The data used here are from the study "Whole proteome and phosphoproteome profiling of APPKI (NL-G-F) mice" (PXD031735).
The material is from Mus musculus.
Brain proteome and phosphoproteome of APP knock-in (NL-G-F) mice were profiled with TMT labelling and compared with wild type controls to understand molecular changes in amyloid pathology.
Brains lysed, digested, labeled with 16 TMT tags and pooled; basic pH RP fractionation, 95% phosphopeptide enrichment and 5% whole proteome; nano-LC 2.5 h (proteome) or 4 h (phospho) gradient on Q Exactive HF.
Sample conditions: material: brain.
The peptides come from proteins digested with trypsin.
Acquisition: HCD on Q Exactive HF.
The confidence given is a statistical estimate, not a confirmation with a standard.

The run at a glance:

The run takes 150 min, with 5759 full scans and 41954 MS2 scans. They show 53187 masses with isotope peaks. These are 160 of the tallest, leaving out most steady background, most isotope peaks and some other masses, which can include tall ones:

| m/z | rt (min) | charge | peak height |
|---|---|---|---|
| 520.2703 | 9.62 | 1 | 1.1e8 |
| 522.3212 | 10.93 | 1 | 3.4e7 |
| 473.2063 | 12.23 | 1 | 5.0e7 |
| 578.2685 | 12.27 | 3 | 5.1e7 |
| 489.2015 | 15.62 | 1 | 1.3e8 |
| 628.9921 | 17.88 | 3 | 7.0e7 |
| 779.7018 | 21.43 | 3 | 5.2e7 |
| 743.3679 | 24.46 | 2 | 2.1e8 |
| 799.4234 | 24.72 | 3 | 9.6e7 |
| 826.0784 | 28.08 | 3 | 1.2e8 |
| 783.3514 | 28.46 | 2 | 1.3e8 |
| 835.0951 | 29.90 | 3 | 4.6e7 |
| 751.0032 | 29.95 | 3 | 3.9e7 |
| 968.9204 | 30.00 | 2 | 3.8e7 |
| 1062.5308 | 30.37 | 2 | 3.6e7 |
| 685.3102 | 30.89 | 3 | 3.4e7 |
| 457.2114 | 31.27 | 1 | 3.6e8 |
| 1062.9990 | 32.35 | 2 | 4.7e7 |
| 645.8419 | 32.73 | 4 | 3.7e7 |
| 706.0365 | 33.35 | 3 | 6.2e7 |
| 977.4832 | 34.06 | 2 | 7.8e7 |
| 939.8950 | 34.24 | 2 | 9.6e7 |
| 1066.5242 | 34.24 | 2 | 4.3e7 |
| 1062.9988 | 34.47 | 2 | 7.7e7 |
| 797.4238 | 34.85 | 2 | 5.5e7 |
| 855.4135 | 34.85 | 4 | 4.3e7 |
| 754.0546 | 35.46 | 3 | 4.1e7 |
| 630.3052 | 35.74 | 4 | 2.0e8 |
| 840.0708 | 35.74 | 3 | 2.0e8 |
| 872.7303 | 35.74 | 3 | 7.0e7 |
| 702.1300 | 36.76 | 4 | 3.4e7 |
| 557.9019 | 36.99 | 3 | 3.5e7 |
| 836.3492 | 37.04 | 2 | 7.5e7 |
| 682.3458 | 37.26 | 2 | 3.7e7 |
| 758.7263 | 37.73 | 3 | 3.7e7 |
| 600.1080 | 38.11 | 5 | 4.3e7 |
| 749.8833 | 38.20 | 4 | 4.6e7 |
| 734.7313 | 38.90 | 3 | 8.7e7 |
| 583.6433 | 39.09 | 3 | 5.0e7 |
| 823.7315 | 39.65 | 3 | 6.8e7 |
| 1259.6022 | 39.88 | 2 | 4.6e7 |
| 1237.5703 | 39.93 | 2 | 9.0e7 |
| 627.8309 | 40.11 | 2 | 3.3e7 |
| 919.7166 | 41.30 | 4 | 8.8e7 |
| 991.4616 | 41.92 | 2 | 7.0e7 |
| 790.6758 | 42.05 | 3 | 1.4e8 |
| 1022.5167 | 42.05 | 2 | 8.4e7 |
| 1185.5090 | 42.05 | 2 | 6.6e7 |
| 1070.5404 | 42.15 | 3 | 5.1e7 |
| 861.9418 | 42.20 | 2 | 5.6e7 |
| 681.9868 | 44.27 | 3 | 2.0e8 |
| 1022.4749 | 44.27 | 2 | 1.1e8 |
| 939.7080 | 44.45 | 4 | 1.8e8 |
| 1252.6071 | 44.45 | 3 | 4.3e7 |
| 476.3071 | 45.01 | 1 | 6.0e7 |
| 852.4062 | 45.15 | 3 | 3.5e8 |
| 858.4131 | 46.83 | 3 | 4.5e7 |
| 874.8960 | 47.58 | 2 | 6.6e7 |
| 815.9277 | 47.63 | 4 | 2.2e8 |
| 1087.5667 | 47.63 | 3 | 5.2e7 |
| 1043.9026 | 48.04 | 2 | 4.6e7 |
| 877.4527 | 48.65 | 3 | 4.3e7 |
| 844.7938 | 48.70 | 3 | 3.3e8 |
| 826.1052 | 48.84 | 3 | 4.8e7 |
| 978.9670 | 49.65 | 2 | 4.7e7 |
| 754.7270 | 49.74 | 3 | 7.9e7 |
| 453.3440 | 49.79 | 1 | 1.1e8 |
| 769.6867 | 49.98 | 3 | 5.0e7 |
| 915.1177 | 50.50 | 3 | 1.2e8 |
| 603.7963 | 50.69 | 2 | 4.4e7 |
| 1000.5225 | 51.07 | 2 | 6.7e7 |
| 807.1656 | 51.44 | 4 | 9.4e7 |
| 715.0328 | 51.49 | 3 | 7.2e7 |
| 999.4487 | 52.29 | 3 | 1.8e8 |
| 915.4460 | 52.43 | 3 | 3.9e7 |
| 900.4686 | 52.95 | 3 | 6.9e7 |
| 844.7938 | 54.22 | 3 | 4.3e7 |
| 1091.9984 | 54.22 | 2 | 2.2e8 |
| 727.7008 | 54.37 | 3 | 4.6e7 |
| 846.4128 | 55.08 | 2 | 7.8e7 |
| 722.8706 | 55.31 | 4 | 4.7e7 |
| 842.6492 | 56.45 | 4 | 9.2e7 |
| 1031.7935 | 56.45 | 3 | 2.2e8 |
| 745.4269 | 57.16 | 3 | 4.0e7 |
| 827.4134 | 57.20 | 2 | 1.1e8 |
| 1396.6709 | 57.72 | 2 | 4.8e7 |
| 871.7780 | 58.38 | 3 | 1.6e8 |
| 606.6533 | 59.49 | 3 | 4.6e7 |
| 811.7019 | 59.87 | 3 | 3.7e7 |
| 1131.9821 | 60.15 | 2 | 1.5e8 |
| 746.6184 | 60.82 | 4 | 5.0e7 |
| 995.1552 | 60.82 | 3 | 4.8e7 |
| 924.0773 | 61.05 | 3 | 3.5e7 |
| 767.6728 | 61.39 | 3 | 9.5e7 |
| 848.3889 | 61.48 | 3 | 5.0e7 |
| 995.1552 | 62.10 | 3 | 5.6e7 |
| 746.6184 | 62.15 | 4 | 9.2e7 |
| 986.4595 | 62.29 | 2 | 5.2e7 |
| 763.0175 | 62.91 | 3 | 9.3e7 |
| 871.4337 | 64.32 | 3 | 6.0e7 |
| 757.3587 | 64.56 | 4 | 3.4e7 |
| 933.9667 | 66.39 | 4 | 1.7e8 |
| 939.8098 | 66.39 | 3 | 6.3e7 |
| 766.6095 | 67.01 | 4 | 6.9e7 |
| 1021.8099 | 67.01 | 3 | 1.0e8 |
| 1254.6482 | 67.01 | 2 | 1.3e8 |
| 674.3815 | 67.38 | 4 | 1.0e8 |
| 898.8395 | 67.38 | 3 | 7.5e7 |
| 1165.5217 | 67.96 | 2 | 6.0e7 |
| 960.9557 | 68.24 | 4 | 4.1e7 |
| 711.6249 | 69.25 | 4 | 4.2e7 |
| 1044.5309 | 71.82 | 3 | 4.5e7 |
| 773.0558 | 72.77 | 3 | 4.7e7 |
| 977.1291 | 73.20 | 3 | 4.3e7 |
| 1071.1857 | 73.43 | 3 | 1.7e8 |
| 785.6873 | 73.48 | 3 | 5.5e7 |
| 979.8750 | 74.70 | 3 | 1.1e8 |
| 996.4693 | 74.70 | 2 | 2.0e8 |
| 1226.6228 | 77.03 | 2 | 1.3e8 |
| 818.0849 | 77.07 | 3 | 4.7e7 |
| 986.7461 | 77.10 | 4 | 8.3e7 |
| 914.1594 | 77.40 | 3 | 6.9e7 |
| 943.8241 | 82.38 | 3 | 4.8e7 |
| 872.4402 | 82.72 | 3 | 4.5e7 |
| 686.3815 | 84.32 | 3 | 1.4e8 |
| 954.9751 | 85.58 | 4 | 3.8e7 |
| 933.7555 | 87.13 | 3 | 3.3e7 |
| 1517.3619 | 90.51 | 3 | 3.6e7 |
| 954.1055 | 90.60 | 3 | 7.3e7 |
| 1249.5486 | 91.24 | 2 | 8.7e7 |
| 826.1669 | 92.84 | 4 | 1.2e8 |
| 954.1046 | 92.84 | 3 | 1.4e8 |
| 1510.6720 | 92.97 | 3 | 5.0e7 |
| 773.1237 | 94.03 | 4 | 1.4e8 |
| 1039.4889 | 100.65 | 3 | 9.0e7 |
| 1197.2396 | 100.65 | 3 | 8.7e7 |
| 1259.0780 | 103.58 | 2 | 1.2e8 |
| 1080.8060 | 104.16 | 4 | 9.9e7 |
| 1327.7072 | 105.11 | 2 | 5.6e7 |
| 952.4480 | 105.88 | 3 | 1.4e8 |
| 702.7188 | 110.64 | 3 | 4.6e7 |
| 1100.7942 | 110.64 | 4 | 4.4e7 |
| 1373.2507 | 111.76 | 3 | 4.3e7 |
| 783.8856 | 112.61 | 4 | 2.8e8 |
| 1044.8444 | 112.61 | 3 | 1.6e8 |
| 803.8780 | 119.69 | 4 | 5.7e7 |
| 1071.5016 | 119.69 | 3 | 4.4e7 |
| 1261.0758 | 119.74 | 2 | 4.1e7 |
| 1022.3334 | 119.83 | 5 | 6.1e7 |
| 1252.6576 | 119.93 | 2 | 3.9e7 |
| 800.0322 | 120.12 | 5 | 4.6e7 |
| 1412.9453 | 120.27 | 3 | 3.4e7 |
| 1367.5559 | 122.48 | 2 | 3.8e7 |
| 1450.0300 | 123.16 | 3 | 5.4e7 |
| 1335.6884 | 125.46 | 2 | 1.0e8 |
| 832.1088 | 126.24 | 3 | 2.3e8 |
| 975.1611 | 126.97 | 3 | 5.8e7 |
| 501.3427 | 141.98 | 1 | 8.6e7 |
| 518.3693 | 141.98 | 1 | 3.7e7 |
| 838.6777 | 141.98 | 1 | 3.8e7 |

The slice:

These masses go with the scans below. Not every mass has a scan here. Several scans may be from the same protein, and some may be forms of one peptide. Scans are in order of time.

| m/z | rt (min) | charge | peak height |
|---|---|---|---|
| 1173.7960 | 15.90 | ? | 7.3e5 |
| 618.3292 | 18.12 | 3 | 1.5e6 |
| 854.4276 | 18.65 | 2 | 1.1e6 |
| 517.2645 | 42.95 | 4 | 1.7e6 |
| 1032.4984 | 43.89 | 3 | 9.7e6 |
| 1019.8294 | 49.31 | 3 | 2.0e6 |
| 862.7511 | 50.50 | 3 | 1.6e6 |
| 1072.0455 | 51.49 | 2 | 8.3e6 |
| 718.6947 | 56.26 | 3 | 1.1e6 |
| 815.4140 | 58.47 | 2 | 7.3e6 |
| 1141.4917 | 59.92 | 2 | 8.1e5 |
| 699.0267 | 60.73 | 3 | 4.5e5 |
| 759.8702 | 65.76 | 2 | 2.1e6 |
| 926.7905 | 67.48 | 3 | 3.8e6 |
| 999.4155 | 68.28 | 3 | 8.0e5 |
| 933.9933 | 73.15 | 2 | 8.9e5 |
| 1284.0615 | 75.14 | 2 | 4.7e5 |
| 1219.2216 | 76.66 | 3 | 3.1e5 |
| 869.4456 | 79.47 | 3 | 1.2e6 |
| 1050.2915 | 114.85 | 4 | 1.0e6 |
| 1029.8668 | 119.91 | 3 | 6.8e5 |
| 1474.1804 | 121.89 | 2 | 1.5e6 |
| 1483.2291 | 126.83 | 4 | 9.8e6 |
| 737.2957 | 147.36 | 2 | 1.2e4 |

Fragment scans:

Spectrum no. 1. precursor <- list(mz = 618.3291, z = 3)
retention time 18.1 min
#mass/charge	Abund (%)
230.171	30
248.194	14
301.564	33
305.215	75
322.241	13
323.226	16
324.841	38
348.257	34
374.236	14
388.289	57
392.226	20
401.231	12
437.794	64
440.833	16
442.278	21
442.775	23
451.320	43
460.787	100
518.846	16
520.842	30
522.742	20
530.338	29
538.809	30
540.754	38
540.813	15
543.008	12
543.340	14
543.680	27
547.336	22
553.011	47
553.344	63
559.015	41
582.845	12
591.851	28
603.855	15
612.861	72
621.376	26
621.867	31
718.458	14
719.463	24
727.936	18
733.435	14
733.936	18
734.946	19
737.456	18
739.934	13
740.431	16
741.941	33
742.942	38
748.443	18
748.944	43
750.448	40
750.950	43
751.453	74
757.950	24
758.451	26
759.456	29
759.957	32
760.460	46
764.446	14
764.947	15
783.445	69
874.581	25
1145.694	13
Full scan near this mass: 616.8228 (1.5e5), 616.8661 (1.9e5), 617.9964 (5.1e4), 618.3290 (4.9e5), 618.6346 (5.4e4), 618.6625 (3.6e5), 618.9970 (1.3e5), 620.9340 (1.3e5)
Assignment: [TMTpro]-S[Phospho]RPSS[Phospho]PAVRK[TMTpro] (confidence 80%); or [TMTpro]-S[Phospho]RPS[Phospho]SPAVRK[TMTpro] (confidence 5%)
Positional isomers that this scan does not fully resolve.
From: Zinc finger Ran-binding domain-containing protein 2 (Zranb2, D3Z4U0)
Peak annotations for the leading candidate: y1+ 451.32; y5+ 874.58; y5++ 437.79; b2-H3PO4+ 530.34; tag ion 305.22

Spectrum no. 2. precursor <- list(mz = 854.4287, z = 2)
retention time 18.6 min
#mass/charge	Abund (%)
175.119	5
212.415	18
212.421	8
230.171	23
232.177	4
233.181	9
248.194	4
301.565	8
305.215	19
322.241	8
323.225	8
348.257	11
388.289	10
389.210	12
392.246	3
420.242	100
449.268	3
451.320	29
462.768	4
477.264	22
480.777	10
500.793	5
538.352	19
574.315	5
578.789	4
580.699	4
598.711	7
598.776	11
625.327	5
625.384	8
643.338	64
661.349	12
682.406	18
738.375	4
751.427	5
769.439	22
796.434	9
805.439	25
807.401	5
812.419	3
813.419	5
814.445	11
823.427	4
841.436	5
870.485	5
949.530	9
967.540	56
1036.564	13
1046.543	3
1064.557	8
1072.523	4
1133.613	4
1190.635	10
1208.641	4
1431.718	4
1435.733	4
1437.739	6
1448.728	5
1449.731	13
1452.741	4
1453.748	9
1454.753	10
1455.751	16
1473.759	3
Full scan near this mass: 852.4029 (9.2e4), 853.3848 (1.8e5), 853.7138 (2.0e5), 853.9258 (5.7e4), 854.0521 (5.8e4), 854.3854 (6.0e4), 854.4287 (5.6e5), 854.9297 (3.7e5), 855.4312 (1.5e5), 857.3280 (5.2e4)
Assignment: [TMTpro]-DGPS[Phospho]PTSGSSK[TMTpro] (confidence 98%)
From: Ryanodine receptor 2 (Ryr2, E9Q401)
Peak annotations: y1+ 451.32; y2+ 538.35; y3+ 625.38; y4+ 682.41; y5+ 769.44; y6+ 870.49; y7+ 967.54; b1+ 420.24; b2+ 477.26; b3+ 574.32; y5-H2O+ 751.43; y7-H2O+ 949.53; y8-H3PO4+ 1036.56; y9-H3PO4+ 1133.61; y10-H3PO4+ 1190.64; b4-H3PO4+ 643.34; b6-H3PO4+ 841.44; b9-H3PO4+ 1072.52; a1+ 392.25; a2+ 449.27; p-H3PO4++ 805.44; tag ion 305.22

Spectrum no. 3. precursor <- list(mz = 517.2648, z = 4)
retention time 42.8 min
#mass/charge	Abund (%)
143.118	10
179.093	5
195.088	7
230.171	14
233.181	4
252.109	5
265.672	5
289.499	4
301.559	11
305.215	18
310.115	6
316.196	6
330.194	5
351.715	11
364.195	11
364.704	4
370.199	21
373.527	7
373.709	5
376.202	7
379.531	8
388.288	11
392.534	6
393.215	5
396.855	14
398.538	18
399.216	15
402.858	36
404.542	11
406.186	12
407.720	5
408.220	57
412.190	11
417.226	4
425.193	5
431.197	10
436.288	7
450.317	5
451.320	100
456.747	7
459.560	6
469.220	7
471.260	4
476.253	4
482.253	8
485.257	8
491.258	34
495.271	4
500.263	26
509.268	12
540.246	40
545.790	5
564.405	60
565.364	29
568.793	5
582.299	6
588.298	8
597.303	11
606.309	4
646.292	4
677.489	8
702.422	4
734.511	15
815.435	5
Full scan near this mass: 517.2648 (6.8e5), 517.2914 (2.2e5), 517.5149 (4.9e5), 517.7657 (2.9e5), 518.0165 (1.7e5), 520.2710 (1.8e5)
Assignment: [TMTpro]-S[Phospho]RESSPS[Phospho]HGLLK[TMTpro] (confidence 80%); or [TMTpro]-S[Phospho]RESS[Phospho]PSHGLLK[TMTpro] (confidence 15%)
Positional isomers that this scan does not fully resolve.
From: Deubiquitinating protein VCPIP1 (Vcpip1, Q8CDG3)
Peak annotations for the leading candidate: y1+ 451.32; y2+ 564.41; y3+ 677.49; y4+ 734.51; y5++ 436.29; y8+++ 408.22; b2-H3PO4++ 265.67; b3-H3PO4++ 330.19; b4-H3PO4++ 373.71; b5-H3PO4++ 417.23; b9-H3PO4++ 646.29; tag ion 305.22

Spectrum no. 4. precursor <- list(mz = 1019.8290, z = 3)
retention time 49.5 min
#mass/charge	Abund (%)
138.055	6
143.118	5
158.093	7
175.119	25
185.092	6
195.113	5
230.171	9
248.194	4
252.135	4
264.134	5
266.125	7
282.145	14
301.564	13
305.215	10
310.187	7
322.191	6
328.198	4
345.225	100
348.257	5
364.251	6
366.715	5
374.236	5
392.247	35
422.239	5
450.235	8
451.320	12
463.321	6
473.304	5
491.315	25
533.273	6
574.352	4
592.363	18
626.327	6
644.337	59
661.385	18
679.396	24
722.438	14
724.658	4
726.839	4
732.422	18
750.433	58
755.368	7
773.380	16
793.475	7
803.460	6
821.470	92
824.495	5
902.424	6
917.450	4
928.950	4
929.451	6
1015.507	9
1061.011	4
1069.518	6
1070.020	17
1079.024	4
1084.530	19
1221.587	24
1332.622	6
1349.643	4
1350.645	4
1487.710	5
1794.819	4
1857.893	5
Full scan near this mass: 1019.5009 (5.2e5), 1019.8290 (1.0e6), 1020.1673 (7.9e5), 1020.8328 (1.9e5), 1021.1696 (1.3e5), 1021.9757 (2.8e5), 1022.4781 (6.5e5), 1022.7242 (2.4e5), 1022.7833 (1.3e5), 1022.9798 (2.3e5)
Assignment: [TMTpro]-SVTSAAPPS[Phospho]PATTHQHSLEEPSN[Deamidated]GIR isolated at M+1 (confidence 90%)
From: A-kinase anchor protein 5 (Akap5, D3YVF0)
Peak annotations: y1+ 175.12; y3+ 345.23; y6+ 644.34; y7+ 773.38; y8+ 902.42; y9+ 1015.51; b1+ 392.25; b2+ 491.32; b3+ 592.36; b4+ 679.40; b5+ 750.43; b6+ 821.47; y1-NH3+ 158.09; y3-NH3+ 328.20; y6-H2O+ 626.33; y7-H2O+ 755.37; y10-H2O+ 1084.53; y11-H2O+ 1221.59; y12-H2O+ 1349.64; y17-H2O++ 928.95; b2-H2O+ 473.30; b3-H2O+ 574.35; b4-H2O+ 661.39; b5-H2O+ 732.42; b6-H2O+ 803.46; b18-NH3++ 1069.52; a1+ 364.25; a2+ 463.32; a5+ 722.44; a6+ 793.48; internal PS 185.09; internal PP 195.11; internal HQ 266.13; tag ion 305.22; y17-H2O++ iso1 929.45; b18-NH3++ iso1 1070.02; y12-H2O+ iso1 1350.65

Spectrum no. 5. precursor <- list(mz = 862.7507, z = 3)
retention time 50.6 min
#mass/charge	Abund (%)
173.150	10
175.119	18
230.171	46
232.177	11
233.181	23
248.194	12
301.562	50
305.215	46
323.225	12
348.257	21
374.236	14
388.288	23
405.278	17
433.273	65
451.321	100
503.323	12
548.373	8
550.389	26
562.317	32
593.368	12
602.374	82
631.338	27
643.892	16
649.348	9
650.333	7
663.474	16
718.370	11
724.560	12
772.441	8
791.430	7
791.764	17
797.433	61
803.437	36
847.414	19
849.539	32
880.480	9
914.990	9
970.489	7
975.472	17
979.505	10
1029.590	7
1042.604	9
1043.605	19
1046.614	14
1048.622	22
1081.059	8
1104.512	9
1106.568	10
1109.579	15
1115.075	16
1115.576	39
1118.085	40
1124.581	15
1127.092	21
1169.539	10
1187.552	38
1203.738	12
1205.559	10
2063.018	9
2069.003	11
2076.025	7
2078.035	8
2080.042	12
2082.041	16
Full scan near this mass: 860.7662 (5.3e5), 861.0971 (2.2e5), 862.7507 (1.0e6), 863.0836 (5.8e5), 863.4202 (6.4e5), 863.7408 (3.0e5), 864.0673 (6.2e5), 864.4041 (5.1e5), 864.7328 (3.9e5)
Assignment: [TMTpro]-QESS[Phospho]EQET[Phospho]PTRGELVK[TMTpro] (confidence 50%); or [TMTpro]-QES[Phospho]SEQET[Phospho]PTRGELVK[TMTpro] (confidence 40%)
Positional isomers that this scan does not fully resolve.
From: Spectrin beta chain (Sptbn4, Q8VIE5)
Peak annotations for the leading candidate: y1+ 451.32; y2+ 550.39; y3+ 663.47; y5+ 849.54; y6++ 503.32; y8+ 1203.74; y8++ 602.37; b1+ 433.27; b2+ 562.32; b3+ 649.35; y8-H2O++ 593.37; y9-H3PO4++ 643.89; y11-H3PO4++ 772.44; b3-H2O+ 631.34; b4-H3PO4+ 718.37; b5-H3PO4+ 847.41; b6-H3PO4+ 975.47; b7-H3PO4+ 1104.51; a1+ 405.28; tag ion 305.22

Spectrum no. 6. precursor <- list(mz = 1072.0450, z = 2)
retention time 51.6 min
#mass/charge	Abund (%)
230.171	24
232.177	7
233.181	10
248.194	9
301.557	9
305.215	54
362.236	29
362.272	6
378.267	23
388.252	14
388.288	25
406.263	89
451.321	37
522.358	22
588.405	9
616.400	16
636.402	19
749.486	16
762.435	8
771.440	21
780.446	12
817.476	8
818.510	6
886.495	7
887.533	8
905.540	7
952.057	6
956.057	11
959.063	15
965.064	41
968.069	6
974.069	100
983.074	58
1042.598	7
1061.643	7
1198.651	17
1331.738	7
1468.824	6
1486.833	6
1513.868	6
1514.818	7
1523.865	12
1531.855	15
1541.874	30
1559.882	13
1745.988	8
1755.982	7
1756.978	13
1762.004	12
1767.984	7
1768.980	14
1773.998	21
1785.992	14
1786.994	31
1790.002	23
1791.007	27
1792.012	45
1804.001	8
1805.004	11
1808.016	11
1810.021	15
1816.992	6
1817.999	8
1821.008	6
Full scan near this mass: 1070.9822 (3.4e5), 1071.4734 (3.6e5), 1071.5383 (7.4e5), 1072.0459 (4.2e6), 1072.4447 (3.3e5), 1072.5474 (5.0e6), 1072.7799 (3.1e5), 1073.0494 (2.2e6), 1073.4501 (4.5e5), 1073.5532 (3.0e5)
Assignment: [TMTpro]-TPLSNS[Phospho]RSS[Phospho]LNAK[TMTpro] (confidence 70%); or [TMTpro]-TPLSNS[Phospho]RS[Phospho]SLNAK[TMTpro] (confidence 15%); or [TMTpro]-TPLS[Phospho]NSRSS[Phospho]LNAK[TMTpro] (confidence 5%)
Positional isomers that this scan does not fully resolve.
From: A-type voltage-gated potassium channel KCND2 (Kcnd2, Q9Z0V2)
Peak annotations for the leading candidate: y1+ 451.32; y2+ 522.36; y3+ 636.40; y4+ 749.49; b1+ 406.26; b3+ 616.40; b5+ 817.48; y5-H3PO4+ 818.51; y6-H3PO4+ 905.54; y7-H3PO4+ 1061.64; b6-H3PO4+ 886.50; b7-H3PO4+ 1042.60; a1+ 378.27; a3+ 588.41; tag ion 305.22

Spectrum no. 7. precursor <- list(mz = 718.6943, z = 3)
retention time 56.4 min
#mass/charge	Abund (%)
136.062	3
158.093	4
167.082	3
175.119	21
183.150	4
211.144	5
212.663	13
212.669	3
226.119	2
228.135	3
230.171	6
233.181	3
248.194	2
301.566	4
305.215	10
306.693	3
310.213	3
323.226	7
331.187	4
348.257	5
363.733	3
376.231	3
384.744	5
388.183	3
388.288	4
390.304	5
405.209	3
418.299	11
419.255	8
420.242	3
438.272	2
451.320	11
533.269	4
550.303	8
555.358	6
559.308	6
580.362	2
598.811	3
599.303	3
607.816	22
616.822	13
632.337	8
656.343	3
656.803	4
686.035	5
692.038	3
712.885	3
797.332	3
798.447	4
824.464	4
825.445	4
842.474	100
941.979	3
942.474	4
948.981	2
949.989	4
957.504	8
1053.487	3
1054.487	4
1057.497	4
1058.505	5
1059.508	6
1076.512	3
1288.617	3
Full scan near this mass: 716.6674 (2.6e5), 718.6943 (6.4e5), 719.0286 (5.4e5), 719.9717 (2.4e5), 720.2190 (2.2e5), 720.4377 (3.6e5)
Assignment: [TMTpro]-LHGRS[Phospho]FDDPIVQTER (confidence 99%)
From: Heat shock 70 kDa protein 4L (Hspa4l, P48722)
Peak annotations: y1+ 175.12; y3+ 405.21; y4+ 533.27; y5+ 632.34; y7+ 842.47; y8+ 957.50; b1+ 418.30; b2+ 555.36; b3++ 306.69; b4++ 384.74; b8++ 656.80; y1-NH3+ 158.09; y3-NH3+ 388.18; y7-H2O+ 824.46; y7-NH3+ 825.45; y11-H3PO4+ 1288.62; b4-NH3++ 376.23; b5-H3PO4++ 419.26; b7-H3PO4++ 550.30; b8-H3PO4++ 607.82; b9-H3PO4++ 656.34; b10-H3PO4++ 712.89; a1+ 390.30; p-H3PO4+++ 686.04; internal PI-CO 183.15; internal PI 211.14; internal VQ 228.14; internal PIV 310.21; internal PIVQ 438.27; tag ion 305.22

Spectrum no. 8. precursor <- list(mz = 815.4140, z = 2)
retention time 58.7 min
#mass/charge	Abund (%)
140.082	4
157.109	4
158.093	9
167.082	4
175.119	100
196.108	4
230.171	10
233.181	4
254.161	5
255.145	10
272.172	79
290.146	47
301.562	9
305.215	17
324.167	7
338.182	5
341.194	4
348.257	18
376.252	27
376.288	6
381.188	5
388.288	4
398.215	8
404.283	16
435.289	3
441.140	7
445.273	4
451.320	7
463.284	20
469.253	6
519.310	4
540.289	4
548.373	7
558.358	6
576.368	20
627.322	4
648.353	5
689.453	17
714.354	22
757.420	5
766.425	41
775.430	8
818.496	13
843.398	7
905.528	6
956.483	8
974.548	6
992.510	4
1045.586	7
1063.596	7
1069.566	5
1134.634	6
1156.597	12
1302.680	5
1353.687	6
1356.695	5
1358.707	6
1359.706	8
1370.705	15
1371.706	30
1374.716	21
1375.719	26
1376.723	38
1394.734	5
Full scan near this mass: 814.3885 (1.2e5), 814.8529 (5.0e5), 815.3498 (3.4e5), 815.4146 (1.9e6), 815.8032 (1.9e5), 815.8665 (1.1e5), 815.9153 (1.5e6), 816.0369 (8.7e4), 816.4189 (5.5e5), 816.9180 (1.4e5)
Assignment: [TMTpro]-ASLLESSAAGS[Phospho]PR (confidence 99%)
From: A-kinase anchor protein 5 (Akap5, D3YVF0)
Peak annotations: y1+ 175.12; y2+ 272.17; b1+ 376.25; b2+ 463.28; b3+ 576.37; b4+ 689.45; b5+ 818.50; b6+ 905.53; b8+ 1063.60; b9+ 1134.63; y1-H2O+ 157.11; y1-NH3+ 158.09; y2-H2O+ 254.16; y2-NH3+ 255.15; y3-H3PO4+ 341.19; y4-H3PO4+ 398.22; y5-H3PO4+ 469.25; y6-H3PO4+ 540.29; y7-H3PO4+ 627.32; y8-H3PO4+ 714.35; y9-H3PO4+ 843.40; y10-H3PO4+ 956.48; y11-H3PO4+ 1069.57; y12-H3PO4+ 1156.60; b2-H2O+ 445.27; b3-H2O+ 558.36; b7-H2O+ 974.55; b8-H2O+ 1045.59; a1+ 348.26; a2+ 435.29; a3+ 548.37; p-H3PO4++ 766.43; tag ion 305.22

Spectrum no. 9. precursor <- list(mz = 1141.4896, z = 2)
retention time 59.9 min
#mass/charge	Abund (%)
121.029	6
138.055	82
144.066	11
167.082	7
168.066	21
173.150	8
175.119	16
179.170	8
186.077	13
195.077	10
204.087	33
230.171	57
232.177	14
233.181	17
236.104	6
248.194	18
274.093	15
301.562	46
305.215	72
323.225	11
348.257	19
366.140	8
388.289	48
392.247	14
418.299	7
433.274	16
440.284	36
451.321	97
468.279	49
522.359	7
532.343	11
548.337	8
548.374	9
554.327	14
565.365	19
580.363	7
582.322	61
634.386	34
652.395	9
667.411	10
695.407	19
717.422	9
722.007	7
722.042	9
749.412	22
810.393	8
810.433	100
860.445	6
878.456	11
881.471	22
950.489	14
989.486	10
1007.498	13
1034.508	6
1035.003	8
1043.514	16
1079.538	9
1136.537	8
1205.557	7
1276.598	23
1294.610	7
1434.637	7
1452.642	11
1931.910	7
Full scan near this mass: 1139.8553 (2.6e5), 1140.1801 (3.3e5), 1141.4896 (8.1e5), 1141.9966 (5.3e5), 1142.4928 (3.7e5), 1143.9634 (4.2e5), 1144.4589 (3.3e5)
Assignment: [TMTpro]-YNLDAS[Phospho]EEEDS[Phospho]NK[TMTpro] (confidence 99%)
From: Zinc finger Ran-binding domain-containing protein 2 (Zranb2, D3Z4U0)
Peak annotations: y1+ 451.32; y2+ 565.37; b1+ 468.28; b2+ 582.32; b3+ 695.41; b4+ 810.43; b5+ 881.47; y2-NH3+ 548.34; y3-H3PO4+ 634.39; y4-H3PO4+ 749.41; y5-H3PO4+ 878.46; y6-H3PO4+ 1007.50; y7-H3PO4+ 1136.54; b6-H3PO4+ 950.49; b7-H3PO4+ 1079.54; b10-H3PO4+ 1452.64; a1+ 440.28; a2+ 554.33; a3+ 667.41; tag ion 305.22

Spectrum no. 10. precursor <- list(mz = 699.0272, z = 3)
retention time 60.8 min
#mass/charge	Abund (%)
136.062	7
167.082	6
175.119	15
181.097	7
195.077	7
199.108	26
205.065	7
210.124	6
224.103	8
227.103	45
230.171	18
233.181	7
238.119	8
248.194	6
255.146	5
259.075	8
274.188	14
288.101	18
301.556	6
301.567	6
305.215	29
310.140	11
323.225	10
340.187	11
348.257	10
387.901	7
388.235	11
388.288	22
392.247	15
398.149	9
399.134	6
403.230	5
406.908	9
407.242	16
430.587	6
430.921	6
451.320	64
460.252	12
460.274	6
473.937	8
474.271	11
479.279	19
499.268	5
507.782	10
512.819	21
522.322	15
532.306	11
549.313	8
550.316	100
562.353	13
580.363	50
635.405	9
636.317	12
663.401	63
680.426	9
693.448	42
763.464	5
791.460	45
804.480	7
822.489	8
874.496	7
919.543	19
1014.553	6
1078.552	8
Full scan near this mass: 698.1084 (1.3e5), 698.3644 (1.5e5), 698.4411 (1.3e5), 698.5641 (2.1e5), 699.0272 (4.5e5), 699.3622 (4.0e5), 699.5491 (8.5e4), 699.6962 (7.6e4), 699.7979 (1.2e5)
Assignment: [TMTpro]-SSAIQM[Oxidation]GT[Phospho]PELEK[TMTpro] (confidence 99%)
From: A-kinase anchor protein 5 (Akap5, D3YVF0)
Peak annotations: y1+ 451.32; y2+ 580.36; y3+ 693.45; y4+ 822.49; y5+ 919.54; y5++ 460.27; b1+ 392.25; b2+ 479.28; b3+ 550.32; b4+ 663.40; b5+ 791.46; y2-H2O+ 562.35; y4-H2O+ 804.48; b3-H2O+ 532.31; b6-CH4SO+ 874.50; b8-H3PO4+ 1078.55; a3+ 522.32; a4+ 635.41; a5+ 763.46; internal PE-CO 199.11; internal M[Oxidation]G 205.07; internal PE 227.10; internal PEL 340.19; tag ion 305.22

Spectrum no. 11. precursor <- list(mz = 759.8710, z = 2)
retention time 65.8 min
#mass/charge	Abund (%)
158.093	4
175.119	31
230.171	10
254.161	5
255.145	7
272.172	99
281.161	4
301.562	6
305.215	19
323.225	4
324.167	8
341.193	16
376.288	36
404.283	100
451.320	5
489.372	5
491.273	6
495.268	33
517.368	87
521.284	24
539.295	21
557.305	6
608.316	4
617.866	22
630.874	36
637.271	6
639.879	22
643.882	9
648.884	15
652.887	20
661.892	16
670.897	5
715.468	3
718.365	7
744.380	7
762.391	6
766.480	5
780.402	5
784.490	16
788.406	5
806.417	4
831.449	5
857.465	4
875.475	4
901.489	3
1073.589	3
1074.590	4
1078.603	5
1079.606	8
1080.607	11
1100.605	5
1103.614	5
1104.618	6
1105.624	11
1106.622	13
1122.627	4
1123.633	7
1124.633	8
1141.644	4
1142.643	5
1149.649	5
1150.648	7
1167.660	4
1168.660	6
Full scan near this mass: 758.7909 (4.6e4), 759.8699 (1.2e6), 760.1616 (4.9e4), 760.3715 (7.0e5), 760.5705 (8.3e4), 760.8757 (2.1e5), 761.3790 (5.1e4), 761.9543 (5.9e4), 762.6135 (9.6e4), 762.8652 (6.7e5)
Assignment: [TMTpro]-VLPTS[Phospho]PTS[Phospho]PR (confidence 98%)
From: SH3 and multiple ankyrin repeat domains protein 1 (Shank1, D3YZU1)
Peak annotations: y1+ 175.12; y2+ 272.17; y5+ 637.27; b1+ 404.28; b2+ 517.37; b4+ 715.47; y1-NH3+ 158.09; y2-H2O+ 254.16; y2-NH3+ 255.15; y3-H3PO4+ 341.19; y5-H3PO4+ 539.30; b5-H3PO4+ 784.49; a1+ 376.29; a2+ 489.37; tag ion 305.22

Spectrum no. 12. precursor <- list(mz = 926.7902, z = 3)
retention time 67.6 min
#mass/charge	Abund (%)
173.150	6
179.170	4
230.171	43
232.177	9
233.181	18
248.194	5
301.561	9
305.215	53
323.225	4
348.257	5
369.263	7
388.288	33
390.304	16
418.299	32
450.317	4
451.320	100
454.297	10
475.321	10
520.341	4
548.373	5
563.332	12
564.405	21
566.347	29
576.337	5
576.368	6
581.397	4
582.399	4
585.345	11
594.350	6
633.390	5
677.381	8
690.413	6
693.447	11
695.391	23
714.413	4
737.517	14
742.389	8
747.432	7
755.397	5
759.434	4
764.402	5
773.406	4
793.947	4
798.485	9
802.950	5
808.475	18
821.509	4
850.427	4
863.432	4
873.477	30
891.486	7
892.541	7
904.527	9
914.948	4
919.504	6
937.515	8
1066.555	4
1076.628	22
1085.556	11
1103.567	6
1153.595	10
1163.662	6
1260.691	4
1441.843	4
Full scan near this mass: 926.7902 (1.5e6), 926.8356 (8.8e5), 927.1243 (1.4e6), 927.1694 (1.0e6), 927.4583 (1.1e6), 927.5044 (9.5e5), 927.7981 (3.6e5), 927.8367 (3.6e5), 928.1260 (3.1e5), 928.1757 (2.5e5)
Assignment: [TMTpro]-K[TMTpro]TS[Phospho]FDENDSEELEDK[TMTpro] (confidence 85%); or [TMTpro]-K[TMTpro]T[Phospho]SFDENDSEELEDK[TMTpro] (confidence 15%)
Positional isomers that this scan does not fully resolve.
From: Eukaryotic translation initiation factor 5B (Eif5b, Q05D44)
Peak annotations for the leading candidate: y1+ 451.32; y2+ 566.35; y3+ 695.39; y4+ 808.48; y5+ 937.52; y6+ 1066.56; y7+ 1153.60; b1+ 737.52; b1++ 369.26; y3-H2O+ 677.38; y5-H2O+ 919.50; b3-H3PO4++ 454.30; b5-H3PO4++ 585.35; b8-H3PO4++ 764.40; tag ion 305.22

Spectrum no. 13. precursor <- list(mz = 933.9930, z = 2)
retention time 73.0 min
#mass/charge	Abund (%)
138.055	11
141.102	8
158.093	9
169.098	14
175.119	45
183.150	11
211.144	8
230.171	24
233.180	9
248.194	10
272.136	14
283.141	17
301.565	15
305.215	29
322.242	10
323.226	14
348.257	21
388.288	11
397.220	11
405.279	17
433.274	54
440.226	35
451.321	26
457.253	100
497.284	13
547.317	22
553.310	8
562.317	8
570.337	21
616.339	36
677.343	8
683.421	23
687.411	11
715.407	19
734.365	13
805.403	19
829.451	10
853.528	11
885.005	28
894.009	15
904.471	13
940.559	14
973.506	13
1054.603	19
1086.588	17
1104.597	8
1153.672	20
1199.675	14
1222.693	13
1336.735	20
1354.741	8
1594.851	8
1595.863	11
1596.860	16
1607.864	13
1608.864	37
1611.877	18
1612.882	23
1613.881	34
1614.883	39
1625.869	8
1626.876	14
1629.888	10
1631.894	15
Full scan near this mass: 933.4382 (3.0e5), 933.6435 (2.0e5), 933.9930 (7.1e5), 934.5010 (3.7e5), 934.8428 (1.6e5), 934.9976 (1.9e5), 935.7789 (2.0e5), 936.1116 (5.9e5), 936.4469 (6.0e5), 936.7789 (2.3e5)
Assignment: [TMTpro]-QNS[Phospho]VNSGILLPANR (confidence 99%)
From: PH domain leucine-rich repeat-containing protein phosphatase 2 (Phlpp2, Q8BXA7)
Peak annotations: y1+ 175.12; y4+ 457.25; y5+ 570.34; y6+ 683.42; y8+ 853.53; y9+ 940.56; y10+ 1054.60; y11+ 1153.67; b1+ 433.27; b2+ 547.32; y1-NH3+ 158.09; y2-NH3+ 272.14; y4-NH3+ 440.23; y5-NH3+ 553.31; y12-H3PO4+ 1222.69; y13-H3PO4+ 1336.74; b3-H3PO4+ 616.34; b4-H3PO4+ 715.41; b5-H3PO4+ 829.45; b7-H3PO4+ 973.51; b8-H3PO4+ 1086.59; b9-H3PO4+ 1199.68; a1+ 405.28; p-H3PO4++ 885.01; internal PA-CO 141.10; internal PA 169.10; internal LP-CO 183.15; internal LP 211.14; internal PAN 283.14; tag ion 305.22

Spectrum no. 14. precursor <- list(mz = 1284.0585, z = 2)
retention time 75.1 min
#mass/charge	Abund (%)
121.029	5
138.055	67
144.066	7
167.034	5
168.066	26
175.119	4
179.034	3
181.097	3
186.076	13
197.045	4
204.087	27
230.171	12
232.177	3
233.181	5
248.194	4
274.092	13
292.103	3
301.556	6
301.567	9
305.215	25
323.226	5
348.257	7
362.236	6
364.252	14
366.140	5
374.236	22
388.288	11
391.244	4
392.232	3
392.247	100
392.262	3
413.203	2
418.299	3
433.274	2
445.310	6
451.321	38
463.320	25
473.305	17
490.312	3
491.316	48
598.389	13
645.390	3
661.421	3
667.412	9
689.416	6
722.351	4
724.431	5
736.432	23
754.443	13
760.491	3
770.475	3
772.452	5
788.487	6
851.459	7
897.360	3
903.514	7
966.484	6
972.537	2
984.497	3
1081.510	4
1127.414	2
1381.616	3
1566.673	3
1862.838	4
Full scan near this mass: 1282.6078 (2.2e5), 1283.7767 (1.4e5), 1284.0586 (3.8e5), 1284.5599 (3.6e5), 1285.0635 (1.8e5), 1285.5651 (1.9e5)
Assignment: [TMTpro]-SVPTVDS[Phospho]GNEDDDSS[Phospho]FK[TMTpro] (confidence 85%); or [TMTpro]-SVPTVDS[Phospho]GNEDDDS[Phospho]SFK[TMTpro] (confidence 10%)
Positional isomers that this scan does not fully resolve.
From: Eukaryotic translation initiation factor 5B (Eif5b, Q05D44)
Peak annotations for the leading candidate: y1+ 451.32; y2+ 598.39; b1+ 392.25; b2+ 491.32; b4+ 689.42; b5+ 788.49; b6+ 903.51; y3-H3PO4+ 667.41; y4-H3PO4+ 754.44; y6-H3PO4+ 984.50; b2-H2O+ 473.31; b5-H2O+ 770.48; b7-H3PO4+ 972.54; a1+ 364.25; a2+ 463.32; a4+ 661.42; a5+ 760.49; internal PTVD 413.20; tag ion 305.22

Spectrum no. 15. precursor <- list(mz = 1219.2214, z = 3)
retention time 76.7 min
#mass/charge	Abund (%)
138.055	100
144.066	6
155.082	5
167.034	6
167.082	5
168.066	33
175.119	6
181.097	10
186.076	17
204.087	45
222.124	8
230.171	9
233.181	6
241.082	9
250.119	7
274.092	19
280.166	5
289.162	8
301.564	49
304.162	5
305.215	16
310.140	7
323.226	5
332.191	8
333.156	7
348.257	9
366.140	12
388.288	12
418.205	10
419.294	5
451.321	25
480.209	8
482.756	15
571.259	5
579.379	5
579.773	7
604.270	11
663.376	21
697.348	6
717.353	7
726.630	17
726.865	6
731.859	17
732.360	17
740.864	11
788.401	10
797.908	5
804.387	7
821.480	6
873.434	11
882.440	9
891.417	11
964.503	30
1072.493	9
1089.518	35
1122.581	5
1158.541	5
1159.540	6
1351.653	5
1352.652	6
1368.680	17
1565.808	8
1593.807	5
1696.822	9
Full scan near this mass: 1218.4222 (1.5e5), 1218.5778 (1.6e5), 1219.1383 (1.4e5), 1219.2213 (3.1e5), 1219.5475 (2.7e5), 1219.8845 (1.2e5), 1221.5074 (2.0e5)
Assignment: [TMTpro]-RSNSVDTGPSSSLST[Phospho]PTEPLS[Phospho]PTSSLGEERN isolated at M+2 (confidence 15%); or [TMTpro]-RSNSVDTGPS[Phospho]SSLSTPTEPLS[Phospho]PTSSLGEERN isolated at M+2 (confidence 10%); or [TMTpro]-RSNSVDTGPSSS[Phospho]LSTPTEPLS[Phospho]PTSSLGEERN isolated at M+2 (confidence 10%); or [TMTpro]-RS[Phospho]NSVDTGPSSSLSTPTEPLS[Phospho]PTSSLGEERN isolated at M+2 (confidence 10%)
Positional isomers that this scan does not fully resolve.
From: Glycogen [starch] synthase, muscle (Gys1, Q9Z1E4), if the peptide is right
Peak annotations for the leading candidate: y2+ 289.16; y3+ 418.21; y5+ 604.27; y6+ 717.35; y7+ 804.39; y8+ 891.42; y10+ 1089.52; y10-NH3+ 1072.49; y11-H3PO4+ 1158.54; y11-H3PO4++ 579.77; y13-H3PO4+ 1368.68; b12-NH3++ 731.86; b13-NH3++ 788.40; tag ion 305.22; b12-NH3++ iso1 732.36; y11-H3PO4+ iso1 1159.54

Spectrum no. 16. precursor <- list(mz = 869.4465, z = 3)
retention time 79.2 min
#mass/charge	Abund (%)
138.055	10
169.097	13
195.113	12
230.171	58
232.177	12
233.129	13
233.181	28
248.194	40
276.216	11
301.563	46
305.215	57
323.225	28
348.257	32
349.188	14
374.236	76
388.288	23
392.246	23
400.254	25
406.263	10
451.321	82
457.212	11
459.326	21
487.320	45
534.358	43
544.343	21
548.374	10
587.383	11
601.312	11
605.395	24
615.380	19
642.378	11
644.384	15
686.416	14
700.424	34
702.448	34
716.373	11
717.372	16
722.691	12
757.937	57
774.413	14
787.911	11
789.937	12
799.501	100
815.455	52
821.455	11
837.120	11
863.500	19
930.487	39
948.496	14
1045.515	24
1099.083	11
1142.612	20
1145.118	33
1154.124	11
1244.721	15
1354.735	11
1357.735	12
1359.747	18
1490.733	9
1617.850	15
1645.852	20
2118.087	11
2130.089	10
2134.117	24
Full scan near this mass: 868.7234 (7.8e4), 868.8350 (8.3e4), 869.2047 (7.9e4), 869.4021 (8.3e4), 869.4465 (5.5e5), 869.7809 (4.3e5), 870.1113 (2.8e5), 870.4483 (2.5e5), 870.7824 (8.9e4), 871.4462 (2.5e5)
Assignment: [TMTpro]-S[Phospho]IGAAEDDRPYLAPPAM[Oxidation]K[TMTpro] (confidence 98%)
From: SH3 and multiple ankyrin repeat domains protein 1 (Shank1, D3YZU1)
Peak annotations: y1+ 451.32; y5+ 863.50; y11++ 789.94; y2-CH4SO+ 534.36; y3-CH4SO+ 605.40; y4-CH4SO+ 702.45; y5-CH4SO+ 799.50; y11-CH4SO++ 757.94; y17-NH3+ 2118.09; b2-H3PO4+ 487.32; b3-H3PO4+ 544.34; b4-H3PO4+ 615.38; b5-H3PO4+ 686.42; b6-H3PO4+ 815.46; b7-H3PO4+ 930.49; b8-H3PO4+ 1045.52; b9-H3PO4++ 601.31; b12-H3PO4++ 787.91; b13-H3PO4+ 1645.85; tag ion 305.22

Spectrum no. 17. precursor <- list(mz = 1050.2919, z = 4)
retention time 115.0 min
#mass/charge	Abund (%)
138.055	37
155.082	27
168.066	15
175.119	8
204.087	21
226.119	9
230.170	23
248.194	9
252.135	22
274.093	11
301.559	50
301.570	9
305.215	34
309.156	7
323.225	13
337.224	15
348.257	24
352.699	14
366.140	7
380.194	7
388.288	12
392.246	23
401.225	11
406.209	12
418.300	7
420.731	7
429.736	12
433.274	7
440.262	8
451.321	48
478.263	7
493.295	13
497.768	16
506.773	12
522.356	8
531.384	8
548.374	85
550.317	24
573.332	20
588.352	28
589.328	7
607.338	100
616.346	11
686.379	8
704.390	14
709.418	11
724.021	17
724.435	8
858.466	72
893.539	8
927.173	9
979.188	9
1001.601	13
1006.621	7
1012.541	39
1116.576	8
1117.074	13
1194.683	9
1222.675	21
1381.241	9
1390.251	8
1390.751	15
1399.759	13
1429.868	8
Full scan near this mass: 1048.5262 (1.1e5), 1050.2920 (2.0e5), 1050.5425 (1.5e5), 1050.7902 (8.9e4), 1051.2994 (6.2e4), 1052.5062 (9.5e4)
Assignment: [TMTpro]-STGGPPGPGPLPGPQGLSSSSGS[Phospho]RELLGAELRTS[Phospho]PK[TMTpro] isolated at M+1 (confidence 15%); or [TMTpro]-STGGPPGPGPLPGPQGLSSSSGSRELLGAELRT[Phospho]S[Phospho]PK[TMTpro] isolated at M+1 (confidence 10%); or [TMTpro]-STGGPPGPGPLPGPQGLSS[Phospho]SSGSRELLGAELRTS[Phospho]PK[TMTpro] isolated at M+1 (confidence 10%); or [TMTpro]-STGGPPGPGPLPGPQGLSSSS[Phospho]GSRELLGAELRTS[Phospho]PK[TMTpro] isolated at M+1 (confidence 10%)
Positional isomers that this scan does not fully resolve.
From: Arf-GAP with GTPase, ANK repeat and PH domain-containing protein 2 (Agap2, Q3UHD9), if the peptide is right
Peak annotations for the leading candidate: y1+ 451.32; y2+ 548.37; b1+ 392.25; b2+ 493.30; b3+ 550.32; b4+ 607.34; b5+ 704.39; b7+ 858.47; b9+ 1012.54; b11+ 1222.68; b4-H2O+ 589.33; b5-H2O+ 686.38; a11+ 1194.68; internal GPP 252.14; internal GGPP 309.16; internal PGPQ 380.19; internal PPGPG 406.21; tag ion 305.22

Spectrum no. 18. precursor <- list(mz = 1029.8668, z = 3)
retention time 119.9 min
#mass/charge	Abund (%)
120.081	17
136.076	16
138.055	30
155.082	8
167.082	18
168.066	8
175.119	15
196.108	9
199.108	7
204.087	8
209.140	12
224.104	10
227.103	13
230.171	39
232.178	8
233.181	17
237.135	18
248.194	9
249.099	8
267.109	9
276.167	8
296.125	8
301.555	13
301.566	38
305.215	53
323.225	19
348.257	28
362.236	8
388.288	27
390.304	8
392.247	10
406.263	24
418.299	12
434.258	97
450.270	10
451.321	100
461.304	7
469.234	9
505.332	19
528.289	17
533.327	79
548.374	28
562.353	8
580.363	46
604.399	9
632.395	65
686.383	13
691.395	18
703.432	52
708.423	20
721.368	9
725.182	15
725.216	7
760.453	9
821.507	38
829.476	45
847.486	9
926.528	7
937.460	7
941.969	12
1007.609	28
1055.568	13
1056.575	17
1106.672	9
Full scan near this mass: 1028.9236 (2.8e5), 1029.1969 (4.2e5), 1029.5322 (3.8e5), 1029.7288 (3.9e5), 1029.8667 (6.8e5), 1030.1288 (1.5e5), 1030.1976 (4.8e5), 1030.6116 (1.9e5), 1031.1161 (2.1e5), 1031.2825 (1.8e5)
Assignment: [TMTpro]-EVVAGS[Phospho]PELGQDFEHVSVLQEK[TMTpro] isolated at M+2 (confidence 98%)
From: Spectrin beta chain (Sptbn4, Q8VIE5)
Peak annotations: y1+ 451.32; y2+ 580.36; y3+ 708.42; y4+ 821.51; y6+ 1007.61; y7+ 1106.67; b1+ 434.26; b2+ 533.33; b3+ 632.40; b4+ 703.43; b5+ 760.45; y2-H2O+ 562.35; y3-NH3+ 691.40; b6-H3PO4+ 829.48; b7-H3PO4+ 926.53; b8-H3PO4+ 1055.57; a1+ 406.26; a2+ 505.33; a3+ 604.40; internal PE-CO 199.11; internal HV-CO 209.14; internal PE 227.10; internal HV 237.14; internal EH-H2O 249.10; internal EH 267.11; F immonium 120.08; tag ion 305.22; b8-H3PO4+ iso1 1056.58

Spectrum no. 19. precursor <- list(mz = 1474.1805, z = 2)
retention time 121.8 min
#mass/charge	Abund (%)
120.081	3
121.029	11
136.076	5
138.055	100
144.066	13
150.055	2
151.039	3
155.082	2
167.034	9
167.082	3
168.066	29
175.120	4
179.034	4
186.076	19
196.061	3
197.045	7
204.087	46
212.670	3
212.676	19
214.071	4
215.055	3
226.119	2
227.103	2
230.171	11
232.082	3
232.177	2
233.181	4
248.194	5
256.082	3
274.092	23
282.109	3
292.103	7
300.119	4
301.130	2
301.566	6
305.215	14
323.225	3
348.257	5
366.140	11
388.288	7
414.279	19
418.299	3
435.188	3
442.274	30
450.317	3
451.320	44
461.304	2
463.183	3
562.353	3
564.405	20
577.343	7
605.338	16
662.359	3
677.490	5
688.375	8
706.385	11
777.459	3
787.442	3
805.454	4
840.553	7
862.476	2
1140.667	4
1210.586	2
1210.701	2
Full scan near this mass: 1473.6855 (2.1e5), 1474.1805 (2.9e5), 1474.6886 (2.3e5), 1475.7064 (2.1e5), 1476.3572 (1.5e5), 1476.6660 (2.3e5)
Assignment: [TMTpro]-HYTVGSY[Phospho]DS[Phospho]FDAPSDYIIK[TMTpro] isolated at M+1 (confidence 35%); or [TMTpro]-HYTVGS[Phospho]Y[Phospho]DSFDAPSDYIIK[TMTpro] isolated at M+1 (confidence 30%); or [TMTpro]-HYTVGS[Phospho]YDS[Phospho]FDAPSDYIIK[TMTpro] isolated at M+1 (confidence 25%)
Positional isomers that this scan does not fully resolve.
From: a variant or close relative of SH3 and multiple ankyrin repeat domains protein 1 (Shank1, D3YZU1)
Peak annotations for the leading candidate: y1+ 451.32; y2+ 564.41; y3+ 677.49; y4+ 840.55; y8+ 1210.70; b1+ 442.27; b2+ 605.34; b3+ 706.39; b4+ 805.45; b5+ 862.48; b3-H2O+ 688.38; b4-H2O+ 787.44; a1+ 414.28; a2+ 577.34; a4+ 777.46; internal PSD-H2O 282.11; internal PSD 300.12; internal PSDY 463.18; F immonium 120.08; Y immonium 136.08; tag ion 305.22

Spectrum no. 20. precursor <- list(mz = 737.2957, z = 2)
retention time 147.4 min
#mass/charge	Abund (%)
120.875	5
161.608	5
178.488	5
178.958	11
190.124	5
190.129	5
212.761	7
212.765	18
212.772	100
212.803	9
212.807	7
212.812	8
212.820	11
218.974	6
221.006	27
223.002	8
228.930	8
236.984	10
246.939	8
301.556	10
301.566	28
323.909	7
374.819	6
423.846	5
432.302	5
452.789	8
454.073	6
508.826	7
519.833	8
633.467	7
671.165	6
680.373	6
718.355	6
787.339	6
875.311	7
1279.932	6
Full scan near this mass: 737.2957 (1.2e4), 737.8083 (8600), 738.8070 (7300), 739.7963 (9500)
Assignment: unknown

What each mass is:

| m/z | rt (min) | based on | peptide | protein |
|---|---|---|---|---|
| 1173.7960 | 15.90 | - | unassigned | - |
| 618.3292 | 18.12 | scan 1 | [TMTpro]-S[Phospho]RPSS[Phospho]PAVRK[TMTpro] (site uncertain) | Zranb2 |
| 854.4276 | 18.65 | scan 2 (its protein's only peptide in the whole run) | [TMTpro]-DGPS[Phospho]PTSGSSK[TMTpro] | Ryr2 (rests on one peptide) |
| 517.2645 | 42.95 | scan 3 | [TMTpro]-S[Phospho]RESSPS[Phospho]HGLLK[TMTpro] (site uncertain) | Vcpip1 |
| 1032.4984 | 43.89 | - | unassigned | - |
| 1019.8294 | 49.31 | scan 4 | [TMTpro]-SVTSAAPPS[Phospho]PATTHQHSLEEPSN[Deamidated]GIR isolated at M+1 | Akap5 |
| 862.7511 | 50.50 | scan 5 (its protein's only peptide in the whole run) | [TMTpro]-QESS[Phospho]EQET[Phospho]PTRGELVK[TMTpro] (site uncertain) | Sptbn4 (rests on one peptide) |
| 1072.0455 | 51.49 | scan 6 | [TMTpro]-TPLSNS[Phospho]RSS[Phospho]LNAK[TMTpro] (site uncertain) | Kcnd2 |
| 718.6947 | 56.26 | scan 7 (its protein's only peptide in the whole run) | [TMTpro]-LHGRS[Phospho]FDDPIVQTER | Hspa4l (rests on one peptide) |
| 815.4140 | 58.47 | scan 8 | [TMTpro]-ASLLESSAAGS[Phospho]PR | Akap5 |
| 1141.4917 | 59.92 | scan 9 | [TMTpro]-YNLDAS[Phospho]EEEDS[Phospho]NK[TMTpro] | Zranb2 |
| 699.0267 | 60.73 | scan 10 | [TMTpro]-SSAIQM[Oxidation]GT[Phospho]PELEK[TMTpro] | Akap5 |
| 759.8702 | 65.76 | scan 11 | [TMTpro]-VLPTS[Phospho]PTS[Phospho]PR | Shank1 |
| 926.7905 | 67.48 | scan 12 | [TMTpro]-K[TMTpro]TS[Phospho]FDENDSEELEDK[TMTpro] (site uncertain) | Eif5b |
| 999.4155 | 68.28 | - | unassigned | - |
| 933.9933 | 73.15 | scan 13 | [TMTpro]-QNS[Phospho]VNSGILLPANR | Phlpp2 |
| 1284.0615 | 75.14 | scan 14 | [TMTpro]-SVPTVDS[Phospho]GNEDDDSS[Phospho]FK[TMTpro] (site uncertain) | Eif5b |
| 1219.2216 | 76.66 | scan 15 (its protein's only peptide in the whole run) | [TMTpro]-RSNSVDTGPSSSLST[Phospho]PTEPLS[Phospho]PTSSLGEERN isolated at M+2 (only a guess) | Gys1, if the peptide is right (rests on one peptide) |
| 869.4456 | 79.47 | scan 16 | [TMTpro]-S[Phospho]IGAAEDDRPYLAPPAM[Oxidation]K[TMTpro] | Shank1 |
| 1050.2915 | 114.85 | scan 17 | [TMTpro]-STGGPPGPGPLPGPQGLSSSSGS[Phospho]RELLGAELRTS[Phospho]PK[TMTpro] isolated at M+1 (only a guess) | Agap2, if the peptide is right |
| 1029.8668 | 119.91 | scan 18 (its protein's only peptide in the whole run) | [TMTpro]-EVVAGS[Phospho]PELGQDFEHVSVLQEK[TMTpro] isolated at M+2 | Sptbn4 (rests on one peptide) |
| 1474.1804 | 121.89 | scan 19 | [TMTpro]-HYTVGSY[Phospho]DS[Phospho]FDAPSDYIIK[TMTpro] isolated at M+1 (site uncertain) | a variant or close relative of Shank1 |
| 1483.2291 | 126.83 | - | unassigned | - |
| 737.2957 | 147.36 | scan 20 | unassigned | - |

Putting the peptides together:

- Scans 1 and 9: 2 peptides of Zinc finger Ran-binding domain-containing protein 2 (Zranb2, D3Z4U0). These scans cover residues 183-195 and 290-299 of its 320 residues.
- Scans 4, 8 and 10: 3 peptides of A-kinase anchor protein 5 (Akap5, D3YVF0). These scans cover residues 213-225 and 241-279 of its 745 residues.
- Scans 5 and 18: 2 peptides of Spectrin beta chain (Sptbn4, Q8VIE5). These scans cover residues 1743-1764 and 2299-2314 of its 2561 residues.
- Scans 11, 16 and 19: 3 peptides of SH3 and multiple ankyrin repeat domains protein 1 (Shank1, D3YZU1) or of its close relatives.
- Scans 12 and 14: 2 peptides of Eukaryotic translation initiation factor 5B (Eif5b, Q05D44). These scans cover residues 106-120 and 209-225 of its 1216 residues.